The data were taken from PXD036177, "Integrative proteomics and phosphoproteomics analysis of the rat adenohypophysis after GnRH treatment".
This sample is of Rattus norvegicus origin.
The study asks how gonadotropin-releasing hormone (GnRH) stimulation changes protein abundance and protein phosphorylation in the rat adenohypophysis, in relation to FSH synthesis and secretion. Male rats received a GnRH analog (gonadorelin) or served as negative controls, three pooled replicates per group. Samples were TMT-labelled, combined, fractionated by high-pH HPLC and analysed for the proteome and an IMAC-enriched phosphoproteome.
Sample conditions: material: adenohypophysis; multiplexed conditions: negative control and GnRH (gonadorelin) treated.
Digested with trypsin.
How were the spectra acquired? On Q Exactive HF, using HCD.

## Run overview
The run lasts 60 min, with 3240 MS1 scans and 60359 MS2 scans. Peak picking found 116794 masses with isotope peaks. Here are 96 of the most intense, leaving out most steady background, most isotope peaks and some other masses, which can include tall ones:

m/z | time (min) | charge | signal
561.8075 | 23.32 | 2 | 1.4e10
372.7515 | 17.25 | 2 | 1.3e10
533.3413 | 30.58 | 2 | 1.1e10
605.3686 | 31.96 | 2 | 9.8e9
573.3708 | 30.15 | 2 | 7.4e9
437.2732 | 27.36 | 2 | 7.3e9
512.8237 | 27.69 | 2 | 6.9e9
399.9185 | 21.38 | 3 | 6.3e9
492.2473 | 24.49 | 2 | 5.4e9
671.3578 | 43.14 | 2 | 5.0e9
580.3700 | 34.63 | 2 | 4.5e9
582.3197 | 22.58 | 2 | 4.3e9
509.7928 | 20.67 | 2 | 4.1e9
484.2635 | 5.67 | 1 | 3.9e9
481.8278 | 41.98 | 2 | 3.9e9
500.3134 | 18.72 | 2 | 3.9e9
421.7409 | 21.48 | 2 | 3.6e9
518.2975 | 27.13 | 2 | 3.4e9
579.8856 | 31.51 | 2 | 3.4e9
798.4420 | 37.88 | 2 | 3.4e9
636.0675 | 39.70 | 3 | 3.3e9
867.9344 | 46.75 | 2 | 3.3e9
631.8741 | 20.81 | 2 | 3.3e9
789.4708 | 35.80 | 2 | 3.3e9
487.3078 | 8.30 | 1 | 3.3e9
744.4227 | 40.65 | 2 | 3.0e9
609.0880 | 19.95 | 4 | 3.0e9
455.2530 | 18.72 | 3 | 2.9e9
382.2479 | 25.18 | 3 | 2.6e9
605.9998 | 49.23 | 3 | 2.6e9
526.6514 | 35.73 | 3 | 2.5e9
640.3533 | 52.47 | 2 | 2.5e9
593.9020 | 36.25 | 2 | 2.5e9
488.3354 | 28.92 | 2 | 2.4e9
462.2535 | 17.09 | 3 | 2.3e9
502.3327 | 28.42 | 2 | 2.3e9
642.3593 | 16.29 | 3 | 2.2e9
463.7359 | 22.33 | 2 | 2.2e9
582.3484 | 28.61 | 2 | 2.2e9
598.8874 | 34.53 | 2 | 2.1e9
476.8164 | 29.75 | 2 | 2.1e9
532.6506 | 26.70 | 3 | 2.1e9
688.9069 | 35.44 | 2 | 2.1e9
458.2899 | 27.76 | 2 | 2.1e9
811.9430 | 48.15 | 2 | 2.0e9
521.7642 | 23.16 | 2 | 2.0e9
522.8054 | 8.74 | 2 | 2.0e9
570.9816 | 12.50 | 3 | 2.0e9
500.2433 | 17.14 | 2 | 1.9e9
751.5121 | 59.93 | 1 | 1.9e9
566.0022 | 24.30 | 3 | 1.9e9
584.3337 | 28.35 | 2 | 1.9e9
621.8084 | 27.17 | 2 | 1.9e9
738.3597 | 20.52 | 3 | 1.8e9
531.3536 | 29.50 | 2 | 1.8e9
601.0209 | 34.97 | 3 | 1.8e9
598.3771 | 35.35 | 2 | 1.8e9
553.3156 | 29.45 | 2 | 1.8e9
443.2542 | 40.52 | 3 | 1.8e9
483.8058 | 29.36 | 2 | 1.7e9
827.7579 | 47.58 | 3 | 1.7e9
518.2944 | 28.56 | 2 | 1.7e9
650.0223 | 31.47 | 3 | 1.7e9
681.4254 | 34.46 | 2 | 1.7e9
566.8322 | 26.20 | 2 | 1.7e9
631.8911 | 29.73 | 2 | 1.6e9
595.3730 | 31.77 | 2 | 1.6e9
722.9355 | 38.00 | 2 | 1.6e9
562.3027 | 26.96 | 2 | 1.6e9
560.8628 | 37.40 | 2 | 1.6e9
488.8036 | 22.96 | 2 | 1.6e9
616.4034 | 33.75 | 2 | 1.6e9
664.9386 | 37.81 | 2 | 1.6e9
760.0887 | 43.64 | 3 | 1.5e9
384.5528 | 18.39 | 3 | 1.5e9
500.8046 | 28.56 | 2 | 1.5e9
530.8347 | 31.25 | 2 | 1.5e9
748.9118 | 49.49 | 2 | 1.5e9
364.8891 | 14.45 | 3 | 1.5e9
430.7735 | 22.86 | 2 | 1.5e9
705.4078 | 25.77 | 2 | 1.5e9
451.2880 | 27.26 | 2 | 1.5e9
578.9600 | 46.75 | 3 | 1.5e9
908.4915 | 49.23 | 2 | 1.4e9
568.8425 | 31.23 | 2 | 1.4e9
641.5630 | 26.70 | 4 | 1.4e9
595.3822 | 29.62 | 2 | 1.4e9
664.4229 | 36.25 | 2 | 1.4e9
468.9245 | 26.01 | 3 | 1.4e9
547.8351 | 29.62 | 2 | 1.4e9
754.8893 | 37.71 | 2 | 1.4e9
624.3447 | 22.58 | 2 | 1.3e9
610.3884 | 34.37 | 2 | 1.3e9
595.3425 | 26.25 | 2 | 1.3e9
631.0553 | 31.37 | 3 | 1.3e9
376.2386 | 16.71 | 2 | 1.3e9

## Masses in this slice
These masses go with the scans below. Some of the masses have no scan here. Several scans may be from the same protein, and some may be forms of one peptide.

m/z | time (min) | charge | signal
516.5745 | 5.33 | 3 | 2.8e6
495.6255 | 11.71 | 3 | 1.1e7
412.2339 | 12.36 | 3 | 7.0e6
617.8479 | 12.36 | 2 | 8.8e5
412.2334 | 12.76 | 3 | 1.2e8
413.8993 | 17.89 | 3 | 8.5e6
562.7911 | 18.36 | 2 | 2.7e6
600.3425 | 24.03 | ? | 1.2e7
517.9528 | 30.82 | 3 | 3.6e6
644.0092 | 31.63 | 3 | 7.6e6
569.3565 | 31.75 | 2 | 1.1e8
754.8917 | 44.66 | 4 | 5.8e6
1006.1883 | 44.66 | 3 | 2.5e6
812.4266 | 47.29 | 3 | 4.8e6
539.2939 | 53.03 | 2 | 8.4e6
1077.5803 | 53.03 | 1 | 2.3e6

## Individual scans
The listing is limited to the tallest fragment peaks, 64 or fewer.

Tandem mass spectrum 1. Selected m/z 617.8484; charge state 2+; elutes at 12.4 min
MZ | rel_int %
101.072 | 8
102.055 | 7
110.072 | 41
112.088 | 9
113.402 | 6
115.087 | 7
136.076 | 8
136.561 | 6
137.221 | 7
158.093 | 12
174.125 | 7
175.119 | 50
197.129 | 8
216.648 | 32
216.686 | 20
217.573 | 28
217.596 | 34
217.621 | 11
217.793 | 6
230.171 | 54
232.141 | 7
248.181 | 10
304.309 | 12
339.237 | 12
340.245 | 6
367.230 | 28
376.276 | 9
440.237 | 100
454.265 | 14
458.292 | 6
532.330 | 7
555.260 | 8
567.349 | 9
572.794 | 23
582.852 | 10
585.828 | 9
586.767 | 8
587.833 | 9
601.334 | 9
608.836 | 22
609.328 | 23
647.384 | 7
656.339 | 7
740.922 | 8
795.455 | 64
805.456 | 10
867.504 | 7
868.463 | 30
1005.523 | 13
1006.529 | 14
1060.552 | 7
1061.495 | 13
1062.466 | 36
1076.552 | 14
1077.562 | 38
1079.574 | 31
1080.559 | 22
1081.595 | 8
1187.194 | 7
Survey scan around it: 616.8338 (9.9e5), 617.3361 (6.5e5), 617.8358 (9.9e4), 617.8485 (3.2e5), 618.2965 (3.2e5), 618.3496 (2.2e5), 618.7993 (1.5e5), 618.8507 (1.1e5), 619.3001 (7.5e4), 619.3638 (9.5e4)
Likeliest peptide: [TMT6plex]-HSILDAHGR (99%)
Marked peaks: y1 (175.119), y2 (232.141), y4 (440.237), y5 (555.260), y8 (868.463), b1 (367.230), b2 (454.265), b3 (567.349), b5 (795.455), y1-NH3 (158.093), a1 (339.237), prec-H2O++ (608.836), prec-NH3++ (609.328), imm H (110.072), imm R-NH3 (112.088), whole tag (230.171)

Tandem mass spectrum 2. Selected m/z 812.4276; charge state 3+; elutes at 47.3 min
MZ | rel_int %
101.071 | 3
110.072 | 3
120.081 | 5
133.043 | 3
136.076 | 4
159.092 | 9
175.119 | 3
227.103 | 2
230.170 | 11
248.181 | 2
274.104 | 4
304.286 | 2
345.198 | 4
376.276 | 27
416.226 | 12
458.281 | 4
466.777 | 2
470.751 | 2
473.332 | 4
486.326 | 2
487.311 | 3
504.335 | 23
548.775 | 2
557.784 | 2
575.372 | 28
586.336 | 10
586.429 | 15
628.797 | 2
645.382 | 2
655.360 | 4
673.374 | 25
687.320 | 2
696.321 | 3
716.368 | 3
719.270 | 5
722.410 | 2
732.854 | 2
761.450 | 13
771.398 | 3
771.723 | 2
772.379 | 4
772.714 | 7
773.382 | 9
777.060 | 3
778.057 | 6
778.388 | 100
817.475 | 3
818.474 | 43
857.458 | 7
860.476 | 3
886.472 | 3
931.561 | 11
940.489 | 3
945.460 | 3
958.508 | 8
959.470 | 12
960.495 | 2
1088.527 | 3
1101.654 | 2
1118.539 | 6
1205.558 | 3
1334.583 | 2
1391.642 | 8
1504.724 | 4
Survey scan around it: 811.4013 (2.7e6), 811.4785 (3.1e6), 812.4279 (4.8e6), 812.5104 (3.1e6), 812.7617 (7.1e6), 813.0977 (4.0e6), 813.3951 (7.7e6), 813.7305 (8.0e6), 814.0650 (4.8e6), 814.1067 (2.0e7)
Likeliest peptide: [TMT6plex]-DLQSPSTC[Carbamidomethyl]SEGLLGWAQK[TMT6plex] (99%)
Marked peaks: y1 (376.276), y2 (504.335), y3 (575.372), y4 (761.450), y5 (818.474), y6 (931.561), y8 (1101.654), b1 (345.198), b2 (458.281), b3 (586.336), b4 (673.374), b6 (857.458), b7 (958.508), b8 (1118.539), b9 (1205.558), b11 (1391.642), b12 (1504.724), y2-H2O (486.326), y2-NH3 (487.311), b4-H2O (655.360), b7-H2O (940.489), a4 (645.382), int SEG (274.104), imm Q (101.071), imm C(cam) (133.043), imm W (159.092), whole tag (230.170)

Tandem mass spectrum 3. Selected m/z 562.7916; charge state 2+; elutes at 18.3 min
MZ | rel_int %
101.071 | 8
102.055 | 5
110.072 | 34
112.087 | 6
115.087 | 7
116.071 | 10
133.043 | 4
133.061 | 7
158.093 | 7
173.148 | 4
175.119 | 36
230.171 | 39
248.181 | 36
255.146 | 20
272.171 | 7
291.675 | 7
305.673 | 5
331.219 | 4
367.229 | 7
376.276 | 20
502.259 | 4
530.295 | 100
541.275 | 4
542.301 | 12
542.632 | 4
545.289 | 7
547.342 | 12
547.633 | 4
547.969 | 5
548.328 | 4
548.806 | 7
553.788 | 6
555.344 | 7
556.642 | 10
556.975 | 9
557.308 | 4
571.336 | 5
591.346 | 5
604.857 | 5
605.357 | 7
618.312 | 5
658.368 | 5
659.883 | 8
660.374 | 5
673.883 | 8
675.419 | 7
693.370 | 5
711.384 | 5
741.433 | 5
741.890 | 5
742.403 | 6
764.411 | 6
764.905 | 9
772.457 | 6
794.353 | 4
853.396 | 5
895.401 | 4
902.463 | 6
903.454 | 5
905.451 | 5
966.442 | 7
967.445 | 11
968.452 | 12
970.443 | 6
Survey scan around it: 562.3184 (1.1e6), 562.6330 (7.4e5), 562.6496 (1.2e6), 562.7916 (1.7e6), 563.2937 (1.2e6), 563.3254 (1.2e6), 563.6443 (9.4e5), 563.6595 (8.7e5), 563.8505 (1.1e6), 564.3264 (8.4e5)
Likeliest peptide: [TMT6plex]-TFGASC[Carbamidomethyl]PR (90%)
Marked peaks: y1 (175.119), y2 (272.171), y7 (794.353), b1 (331.219), b5 (693.370), b6 (853.396), y1-NH3 (158.093), y2-NH3 (255.146), prec-H2O++ (553.788), imm R-NH3 (112.087), imm C(cam) (133.043), whole tag (230.171)

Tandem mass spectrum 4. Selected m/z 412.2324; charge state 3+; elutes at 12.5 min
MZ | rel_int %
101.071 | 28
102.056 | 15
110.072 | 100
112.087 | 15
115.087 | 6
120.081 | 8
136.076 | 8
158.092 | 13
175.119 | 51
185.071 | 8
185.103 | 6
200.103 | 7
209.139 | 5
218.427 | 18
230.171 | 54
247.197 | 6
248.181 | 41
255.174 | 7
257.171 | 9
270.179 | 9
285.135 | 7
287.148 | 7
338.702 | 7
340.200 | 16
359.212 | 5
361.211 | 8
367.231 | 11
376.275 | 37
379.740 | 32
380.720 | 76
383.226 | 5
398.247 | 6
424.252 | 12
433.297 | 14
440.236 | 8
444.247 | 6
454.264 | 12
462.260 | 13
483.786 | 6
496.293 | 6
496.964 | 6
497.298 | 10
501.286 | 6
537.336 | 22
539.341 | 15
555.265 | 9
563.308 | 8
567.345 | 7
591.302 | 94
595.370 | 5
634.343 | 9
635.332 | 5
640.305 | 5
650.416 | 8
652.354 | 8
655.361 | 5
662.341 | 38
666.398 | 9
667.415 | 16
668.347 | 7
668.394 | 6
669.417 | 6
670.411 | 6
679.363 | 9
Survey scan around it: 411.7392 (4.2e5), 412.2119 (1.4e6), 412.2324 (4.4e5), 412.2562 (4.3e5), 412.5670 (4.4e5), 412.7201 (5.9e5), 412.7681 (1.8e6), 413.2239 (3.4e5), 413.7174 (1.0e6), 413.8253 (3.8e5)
Same neutral mass as scan 1, at another charge and at about the same time. Shared peaks include scan 1's b1, b2, b3, y1, y4 and y5.
Likeliest peptide: [TMT6plex]-HSILDAHGR (99%)
Marked peaks: y1 (175.119), y3++ (185.103), y4 (440.236), y5 (555.265), y6 (668.347), b1 (367.231), b2 (454.264), b3 (567.345), y1-NH3 (158.092), imm H (110.072), imm R-NH3 (112.087), whole tag (230.171)

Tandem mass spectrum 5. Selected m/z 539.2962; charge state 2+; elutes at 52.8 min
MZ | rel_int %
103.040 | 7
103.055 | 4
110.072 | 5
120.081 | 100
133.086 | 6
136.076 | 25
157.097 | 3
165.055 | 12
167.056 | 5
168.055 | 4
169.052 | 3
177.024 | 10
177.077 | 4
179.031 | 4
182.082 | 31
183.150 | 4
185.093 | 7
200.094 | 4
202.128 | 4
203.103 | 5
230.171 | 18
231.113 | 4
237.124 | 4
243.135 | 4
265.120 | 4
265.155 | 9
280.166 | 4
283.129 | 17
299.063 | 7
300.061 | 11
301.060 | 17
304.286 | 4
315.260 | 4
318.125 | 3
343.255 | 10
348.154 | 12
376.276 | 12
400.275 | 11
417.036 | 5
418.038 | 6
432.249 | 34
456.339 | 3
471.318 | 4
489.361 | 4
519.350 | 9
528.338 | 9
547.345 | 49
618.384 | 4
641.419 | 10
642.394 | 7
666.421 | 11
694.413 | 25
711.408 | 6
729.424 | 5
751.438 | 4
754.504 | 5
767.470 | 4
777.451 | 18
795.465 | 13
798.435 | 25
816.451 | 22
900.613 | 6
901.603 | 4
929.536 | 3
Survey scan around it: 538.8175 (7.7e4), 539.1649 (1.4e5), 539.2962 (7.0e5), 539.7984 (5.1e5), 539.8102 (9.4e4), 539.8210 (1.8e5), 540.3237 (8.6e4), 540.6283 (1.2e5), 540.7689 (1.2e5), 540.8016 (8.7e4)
Likeliest peptide: [TMT6plex]-LGFFTTY (98%)
Marked peaks: y1 (182.082), y2 (283.129), b1 (343.255), b2 (400.275), b3 (547.345), b4 (694.413), b5 (795.465), y2-H2O (265.120), b5-H2O (777.451), a1 (315.260), a3 (519.350), a4 (666.421), a5 (767.470), int TT-H2O (185.093), int TT (203.103), imm F (120.081), imm Y (136.076), whole tag (230.171)

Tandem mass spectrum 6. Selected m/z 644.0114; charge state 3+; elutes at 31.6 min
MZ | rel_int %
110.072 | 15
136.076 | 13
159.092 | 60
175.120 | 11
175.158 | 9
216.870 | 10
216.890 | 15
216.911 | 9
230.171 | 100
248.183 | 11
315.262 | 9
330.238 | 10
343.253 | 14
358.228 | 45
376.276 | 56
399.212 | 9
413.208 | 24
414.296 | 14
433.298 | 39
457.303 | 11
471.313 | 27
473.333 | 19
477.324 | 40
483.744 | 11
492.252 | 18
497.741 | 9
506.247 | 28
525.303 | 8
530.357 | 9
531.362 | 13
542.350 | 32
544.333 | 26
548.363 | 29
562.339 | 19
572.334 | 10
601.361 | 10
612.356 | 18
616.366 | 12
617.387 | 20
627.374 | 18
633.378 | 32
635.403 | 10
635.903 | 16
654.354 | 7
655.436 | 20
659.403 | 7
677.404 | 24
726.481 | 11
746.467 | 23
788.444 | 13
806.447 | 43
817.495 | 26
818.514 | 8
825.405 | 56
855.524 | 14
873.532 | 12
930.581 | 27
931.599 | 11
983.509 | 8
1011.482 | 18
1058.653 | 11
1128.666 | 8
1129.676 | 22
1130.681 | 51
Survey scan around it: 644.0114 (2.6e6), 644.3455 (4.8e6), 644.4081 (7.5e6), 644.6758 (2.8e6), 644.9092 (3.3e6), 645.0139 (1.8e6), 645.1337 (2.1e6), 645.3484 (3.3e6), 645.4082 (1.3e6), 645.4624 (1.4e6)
Likeliest peptide: [TMT6plex]-HSAEGNWIEEATK[TMT6plex] (99%)
Marked peaks: y1 (376.276), y2 (477.324), y3 (548.363), y4 (677.404), y5 (806.447), b3 (525.303), b6 (825.405), b6++ (413.208), b7 (1011.482), b7++ (506.247), y3-H2O (530.357), y4-H2O (659.403), y5-H2O (788.444), b7-NH3++ (497.741), imm H (110.072), imm W (159.092), whole tag (230.171)

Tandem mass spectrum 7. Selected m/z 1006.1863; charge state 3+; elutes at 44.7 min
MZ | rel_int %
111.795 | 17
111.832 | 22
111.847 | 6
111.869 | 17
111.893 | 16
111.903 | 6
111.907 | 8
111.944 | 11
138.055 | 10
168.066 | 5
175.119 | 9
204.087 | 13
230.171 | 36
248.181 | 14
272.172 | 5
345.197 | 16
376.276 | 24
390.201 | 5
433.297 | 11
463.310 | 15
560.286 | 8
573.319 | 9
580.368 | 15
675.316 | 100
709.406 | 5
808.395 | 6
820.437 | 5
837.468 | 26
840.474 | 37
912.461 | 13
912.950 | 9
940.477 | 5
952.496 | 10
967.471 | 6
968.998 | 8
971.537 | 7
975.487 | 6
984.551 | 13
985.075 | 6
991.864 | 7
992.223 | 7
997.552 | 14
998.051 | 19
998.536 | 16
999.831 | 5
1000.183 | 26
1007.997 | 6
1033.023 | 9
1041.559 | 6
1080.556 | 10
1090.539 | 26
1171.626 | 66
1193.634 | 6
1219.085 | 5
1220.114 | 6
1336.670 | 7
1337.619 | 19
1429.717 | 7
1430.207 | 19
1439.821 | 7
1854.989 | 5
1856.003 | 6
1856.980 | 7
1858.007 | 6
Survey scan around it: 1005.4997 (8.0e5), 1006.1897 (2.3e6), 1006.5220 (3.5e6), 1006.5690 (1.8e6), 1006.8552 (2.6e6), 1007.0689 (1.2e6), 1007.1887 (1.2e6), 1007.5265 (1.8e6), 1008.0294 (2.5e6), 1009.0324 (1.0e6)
Likeliest peptide: [TMT6plex]-DSQDPYSSLDK[TMT6plex]ELQDQEFGK[TMT6plex] (99%)
Marked peaks: y1 (376.276), y2 (433.297), y3 (580.368), y4 (709.406), y5 (837.468), y6 (952.496), y7 (1080.556), y8 (1193.634), y10++ (840.474), y13++ (998.051), y14++ (1041.559), y16++ (1171.626), y19++ (1336.670), b1 (345.197), b3 (560.286), b4 (675.316), b10 (1337.619), b12++ (912.461), b13++ (968.998), b14++ (1033.023), b15++ (1090.539), b17++ (1219.085), y5-NH3 (820.437), y17-H2O++ (1220.114), prec-H2O+++ (1000.183), whole tag (230.171)

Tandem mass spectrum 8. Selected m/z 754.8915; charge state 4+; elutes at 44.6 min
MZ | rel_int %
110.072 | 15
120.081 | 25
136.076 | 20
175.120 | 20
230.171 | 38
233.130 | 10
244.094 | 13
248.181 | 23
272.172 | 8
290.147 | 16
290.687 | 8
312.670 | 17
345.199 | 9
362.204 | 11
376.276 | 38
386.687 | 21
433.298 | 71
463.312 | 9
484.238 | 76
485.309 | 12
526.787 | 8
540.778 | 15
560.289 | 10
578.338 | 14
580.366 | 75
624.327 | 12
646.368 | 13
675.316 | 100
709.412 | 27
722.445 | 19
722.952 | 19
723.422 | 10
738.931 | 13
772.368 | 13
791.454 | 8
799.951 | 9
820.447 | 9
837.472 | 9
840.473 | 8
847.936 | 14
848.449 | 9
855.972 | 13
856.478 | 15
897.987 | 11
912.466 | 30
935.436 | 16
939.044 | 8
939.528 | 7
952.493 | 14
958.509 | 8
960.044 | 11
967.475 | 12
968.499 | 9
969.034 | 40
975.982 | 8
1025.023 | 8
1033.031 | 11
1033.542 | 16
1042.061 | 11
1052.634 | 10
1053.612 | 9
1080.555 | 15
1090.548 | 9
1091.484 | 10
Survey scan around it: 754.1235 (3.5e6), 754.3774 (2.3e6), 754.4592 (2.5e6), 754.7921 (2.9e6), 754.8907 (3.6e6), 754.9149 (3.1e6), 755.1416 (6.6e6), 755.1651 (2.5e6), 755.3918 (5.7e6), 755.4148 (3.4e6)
Same neutral mass as scan 7, in a different charge state and at about the same time. Shared peaks include that scan's y1, y2, y3, y4, y5, y6, y7 and y10++.
Likeliest peptide: [TMT6plex]-DSQDPYSSLDK[TMT6plex]ELQDQEFGK[TMT6plex] (99%)
Marked peaks: y1 (376.276), y2 (433.298), y3 (580.366), y3++ (290.687), y4 (709.412), y5 (837.472), y6 (952.493), y7 (1080.555), y7++ (540.778), y10++ (840.473), y11++ (897.987), b1 (345.199), b3 (560.289), b4 (675.316), b5 (772.368), b6 (935.436), b11++ (847.936), b12++ (912.466), b14++ (1033.031), b15++ (1090.548), y5-NH3 (820.447), b8-H2O (1091.484), int QD (244.094), imm F (120.081), imm Y (136.076), whole tag (230.171), b14++ isotope (1033.542)

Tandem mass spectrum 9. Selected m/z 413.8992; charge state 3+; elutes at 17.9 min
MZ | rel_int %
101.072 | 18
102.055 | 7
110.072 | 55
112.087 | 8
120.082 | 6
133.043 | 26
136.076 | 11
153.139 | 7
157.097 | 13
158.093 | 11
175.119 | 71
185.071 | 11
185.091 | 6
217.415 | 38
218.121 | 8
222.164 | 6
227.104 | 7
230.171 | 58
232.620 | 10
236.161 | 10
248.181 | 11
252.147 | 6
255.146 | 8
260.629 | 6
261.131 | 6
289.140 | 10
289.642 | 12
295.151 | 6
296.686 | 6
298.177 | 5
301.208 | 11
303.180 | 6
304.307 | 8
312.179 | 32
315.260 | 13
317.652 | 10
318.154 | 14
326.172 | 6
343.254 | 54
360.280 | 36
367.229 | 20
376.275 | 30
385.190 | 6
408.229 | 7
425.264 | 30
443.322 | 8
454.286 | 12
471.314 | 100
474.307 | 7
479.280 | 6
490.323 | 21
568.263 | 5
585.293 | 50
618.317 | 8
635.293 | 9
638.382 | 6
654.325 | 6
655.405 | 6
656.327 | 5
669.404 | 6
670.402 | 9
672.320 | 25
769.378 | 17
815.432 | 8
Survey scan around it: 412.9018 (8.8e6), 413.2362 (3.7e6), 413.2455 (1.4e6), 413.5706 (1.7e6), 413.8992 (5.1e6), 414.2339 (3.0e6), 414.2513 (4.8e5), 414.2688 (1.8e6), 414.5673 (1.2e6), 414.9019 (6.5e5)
Likeliest peptide: [TMT6plex]-IQPSC[Carbamidomethyl]IHR (99%)
Marked peaks: y1 (175.119), y2 (312.179), y3 (425.264), y4 (585.293), y5 (672.320), y6 (769.378), y6++ (385.190), b1 (343.254), b2 (471.314), b4 (655.405), b5 (815.432), y1-NH3 (158.093), y2-NH3 (295.151), y4-NH3 (568.263), b2-NH3 (454.286), a1 (315.260), a2 (443.322), prec-NH3+++ (408.229), int PS-CO (157.097), int PS (185.091), imm Q (101.072), imm H (110.072), imm R-NH3 (112.087), imm C(cam) (133.043), whole tag (230.171)

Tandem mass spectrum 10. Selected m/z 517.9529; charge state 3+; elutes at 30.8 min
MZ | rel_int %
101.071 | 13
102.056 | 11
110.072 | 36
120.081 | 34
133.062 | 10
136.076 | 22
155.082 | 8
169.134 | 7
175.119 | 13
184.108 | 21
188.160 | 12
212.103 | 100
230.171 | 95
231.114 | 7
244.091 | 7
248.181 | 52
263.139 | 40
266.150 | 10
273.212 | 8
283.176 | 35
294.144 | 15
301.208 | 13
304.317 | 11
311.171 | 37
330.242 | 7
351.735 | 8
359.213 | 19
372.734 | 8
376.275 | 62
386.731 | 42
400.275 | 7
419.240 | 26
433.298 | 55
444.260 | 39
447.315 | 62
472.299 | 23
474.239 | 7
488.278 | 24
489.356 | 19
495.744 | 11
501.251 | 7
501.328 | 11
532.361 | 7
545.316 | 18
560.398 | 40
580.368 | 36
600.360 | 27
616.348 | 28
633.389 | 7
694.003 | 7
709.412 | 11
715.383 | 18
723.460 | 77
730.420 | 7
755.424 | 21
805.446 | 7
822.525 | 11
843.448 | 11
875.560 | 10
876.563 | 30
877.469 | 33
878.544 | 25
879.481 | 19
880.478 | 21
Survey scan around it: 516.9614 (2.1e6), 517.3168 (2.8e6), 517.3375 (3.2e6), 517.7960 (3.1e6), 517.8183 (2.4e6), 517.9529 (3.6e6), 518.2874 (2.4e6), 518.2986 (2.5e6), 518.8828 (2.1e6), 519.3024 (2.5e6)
Against scan 8, this peptide measures about 1464.70 Da lighter. The peaks in common include scan 8's y1, y2, y3 and y4.
Likeliest peptide: [TMT6plex]-ELQDQEFGK[TMT6plex] (99%)
Marked peaks: y1 (376.275), y2 (433.298), y3 (580.368), y4 (709.412), y5++ (419.240), b1 (359.213), b2 (472.299), b3 (600.360), b4 (715.383), b5 (843.448), imm Q (101.071), imm E (102.056), imm F (120.081), whole tag (230.171)

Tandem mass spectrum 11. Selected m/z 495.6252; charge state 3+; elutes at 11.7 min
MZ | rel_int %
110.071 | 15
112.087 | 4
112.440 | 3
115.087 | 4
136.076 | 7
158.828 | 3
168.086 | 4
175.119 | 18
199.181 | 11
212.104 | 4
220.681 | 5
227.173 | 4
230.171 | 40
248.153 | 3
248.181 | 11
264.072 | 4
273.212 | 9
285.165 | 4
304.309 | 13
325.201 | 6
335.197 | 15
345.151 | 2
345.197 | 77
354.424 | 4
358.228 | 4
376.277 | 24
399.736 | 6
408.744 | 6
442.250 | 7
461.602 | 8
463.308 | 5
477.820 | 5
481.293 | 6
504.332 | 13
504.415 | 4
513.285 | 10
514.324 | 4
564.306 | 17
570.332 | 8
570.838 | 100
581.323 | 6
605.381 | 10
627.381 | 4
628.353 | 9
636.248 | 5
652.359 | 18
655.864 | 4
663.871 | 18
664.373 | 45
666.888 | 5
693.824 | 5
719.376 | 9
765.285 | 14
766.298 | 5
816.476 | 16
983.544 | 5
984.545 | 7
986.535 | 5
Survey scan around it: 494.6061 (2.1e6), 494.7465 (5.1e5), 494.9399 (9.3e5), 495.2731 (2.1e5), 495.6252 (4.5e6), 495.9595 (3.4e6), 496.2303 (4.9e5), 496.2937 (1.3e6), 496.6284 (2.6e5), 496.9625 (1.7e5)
Likeliest peptide: [TMT6plex]-DPARPNTQK[TMT6plex] (99%)
Marked peaks: y1 (376.277), y2 (504.332), y3 (605.381), y5 (816.476), y5++ (408.744), y8++ (570.838), b1 (345.197), b2 (442.250), b3 (513.285), b4++ (335.197), y5-H2O++ (399.736), b4-NH3 (652.359), int PN (212.104), imm R-NH3 (112.087), whole tag (230.171)

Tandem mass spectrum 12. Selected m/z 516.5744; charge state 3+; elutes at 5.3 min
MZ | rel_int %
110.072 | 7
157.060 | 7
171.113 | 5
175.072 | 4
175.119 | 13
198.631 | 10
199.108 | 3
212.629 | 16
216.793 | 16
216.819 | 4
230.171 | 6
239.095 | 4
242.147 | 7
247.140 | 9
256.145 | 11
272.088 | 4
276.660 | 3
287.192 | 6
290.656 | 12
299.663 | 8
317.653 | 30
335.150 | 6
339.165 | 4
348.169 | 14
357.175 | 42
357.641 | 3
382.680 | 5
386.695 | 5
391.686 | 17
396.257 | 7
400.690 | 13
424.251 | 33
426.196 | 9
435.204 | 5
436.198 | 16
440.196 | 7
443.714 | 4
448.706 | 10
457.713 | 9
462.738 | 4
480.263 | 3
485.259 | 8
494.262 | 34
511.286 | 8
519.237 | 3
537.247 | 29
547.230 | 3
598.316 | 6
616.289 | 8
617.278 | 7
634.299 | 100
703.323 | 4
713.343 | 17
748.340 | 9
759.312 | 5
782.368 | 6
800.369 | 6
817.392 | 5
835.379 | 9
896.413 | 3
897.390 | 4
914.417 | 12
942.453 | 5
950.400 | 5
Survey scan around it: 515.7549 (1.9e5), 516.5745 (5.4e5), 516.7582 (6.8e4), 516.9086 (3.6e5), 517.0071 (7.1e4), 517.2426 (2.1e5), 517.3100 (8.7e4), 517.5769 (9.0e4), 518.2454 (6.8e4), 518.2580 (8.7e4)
Likeliest peptide: [TMT6plex]-GHSSDSNPTTC[Carbamidomethyl]R (99%)
Marked peaks: y1 (175.119), y2 (335.150), y3 (436.198), y4 (537.247), y5 (634.299), y5++ (317.653), y6 (748.340), y7 (835.379), y8 (950.400), b1 (287.192), b2 (424.251), b2++ (212.629), b3 (511.286), b3++ (256.145), b4 (598.316), b4++ (299.663), b5 (713.343), b5++ (357.175), b6 (800.369), b6++ (400.690), b7 (914.417), b7++ (457.713), y4-H2O (519.237), y5-H2O (616.289), y5-NH3 (617.278), b3-H2O++ (247.140), b4-H2O++ (290.656), b5-H2O++ (348.169), b6-H2O (782.368), b6-H2O++ (391.686), b7-H2O (896.413), b7-NH3 (897.390), b7-H2O++ (448.706), a2 (396.257), int SS-H2O (157.060), int PT-CO (171.113), int SS (175.072), int PT (199.108), imm H (110.072), whole tag (230.171)

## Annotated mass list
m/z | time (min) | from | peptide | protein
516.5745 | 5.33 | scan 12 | [TMT6plex]-GHSSDSNPTTC[Carbamidomethyl]R | Rrp12
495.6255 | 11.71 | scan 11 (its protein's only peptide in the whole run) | [TMT6plex]-DPARPNTQK[TMT6plex] | Fshb (rests on one peptide)
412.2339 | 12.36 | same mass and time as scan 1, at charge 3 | [TMT6plex]-HSILDAHGR | Arpin
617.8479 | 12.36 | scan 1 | [TMT6plex]-HSILDAHGR | Arpin
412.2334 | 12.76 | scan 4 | [TMT6plex]-HSILDAHGR | Arpin
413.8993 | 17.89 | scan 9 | [TMT6plex]-IQPSC[Carbamidomethyl]IHR | Arpin
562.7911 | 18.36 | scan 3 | [TMT6plex]-TFGASC[Carbamidomethyl]PR | Tnks1bp1
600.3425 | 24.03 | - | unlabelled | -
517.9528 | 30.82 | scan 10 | [TMT6plex]-ELQDQEFGK[TMT6plex] | Tnks1bp1
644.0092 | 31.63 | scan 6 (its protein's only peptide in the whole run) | [TMT6plex]-HSAEGNWIEEATK[TMT6plex] | Dnal1 (rests on one peptide)
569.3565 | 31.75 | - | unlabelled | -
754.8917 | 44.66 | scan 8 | [TMT6plex]-DSQDPYSSLDK[TMT6plex]ELQDQEFGK[TMT6plex] | Tnks1bp1
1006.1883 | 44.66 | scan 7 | [TMT6plex]-DSQDPYSSLDK[TMT6plex]ELQDQEFGK[TMT6plex] | Tnks1bp1
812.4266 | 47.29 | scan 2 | [TMT6plex]-DLQSPSTC[Carbamidomethyl]SEGLLGWAQK[TMT6plex] | Tnks1bp1
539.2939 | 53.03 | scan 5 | [TMT6plex]-LGFFTTY | Rrp12
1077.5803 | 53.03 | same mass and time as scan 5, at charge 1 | [TMT6plex]-LGFFTTY | Rrp12

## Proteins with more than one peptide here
- Scans 1, 4 and 9: 2 peptides of Arpin (Arpin, A6JC74). These scans cover residues 47-55 and 64-71 of its 226 residues.
- Scans 2, 3, 7, 8 and 10: 4 peptides of Tankyrase 1 binding protein 1 (Tnks1bp1, D3ZF26). These scans cover residues 196-203, 704-721 and 840-859 of its 1705 residues.
- Scans 5 and 12: 2 peptides of Ribosomal RNA processing 12 (Rrp12, M0R3M8). These scans cover residues 21-32 and 583-589 of its 1295 residues.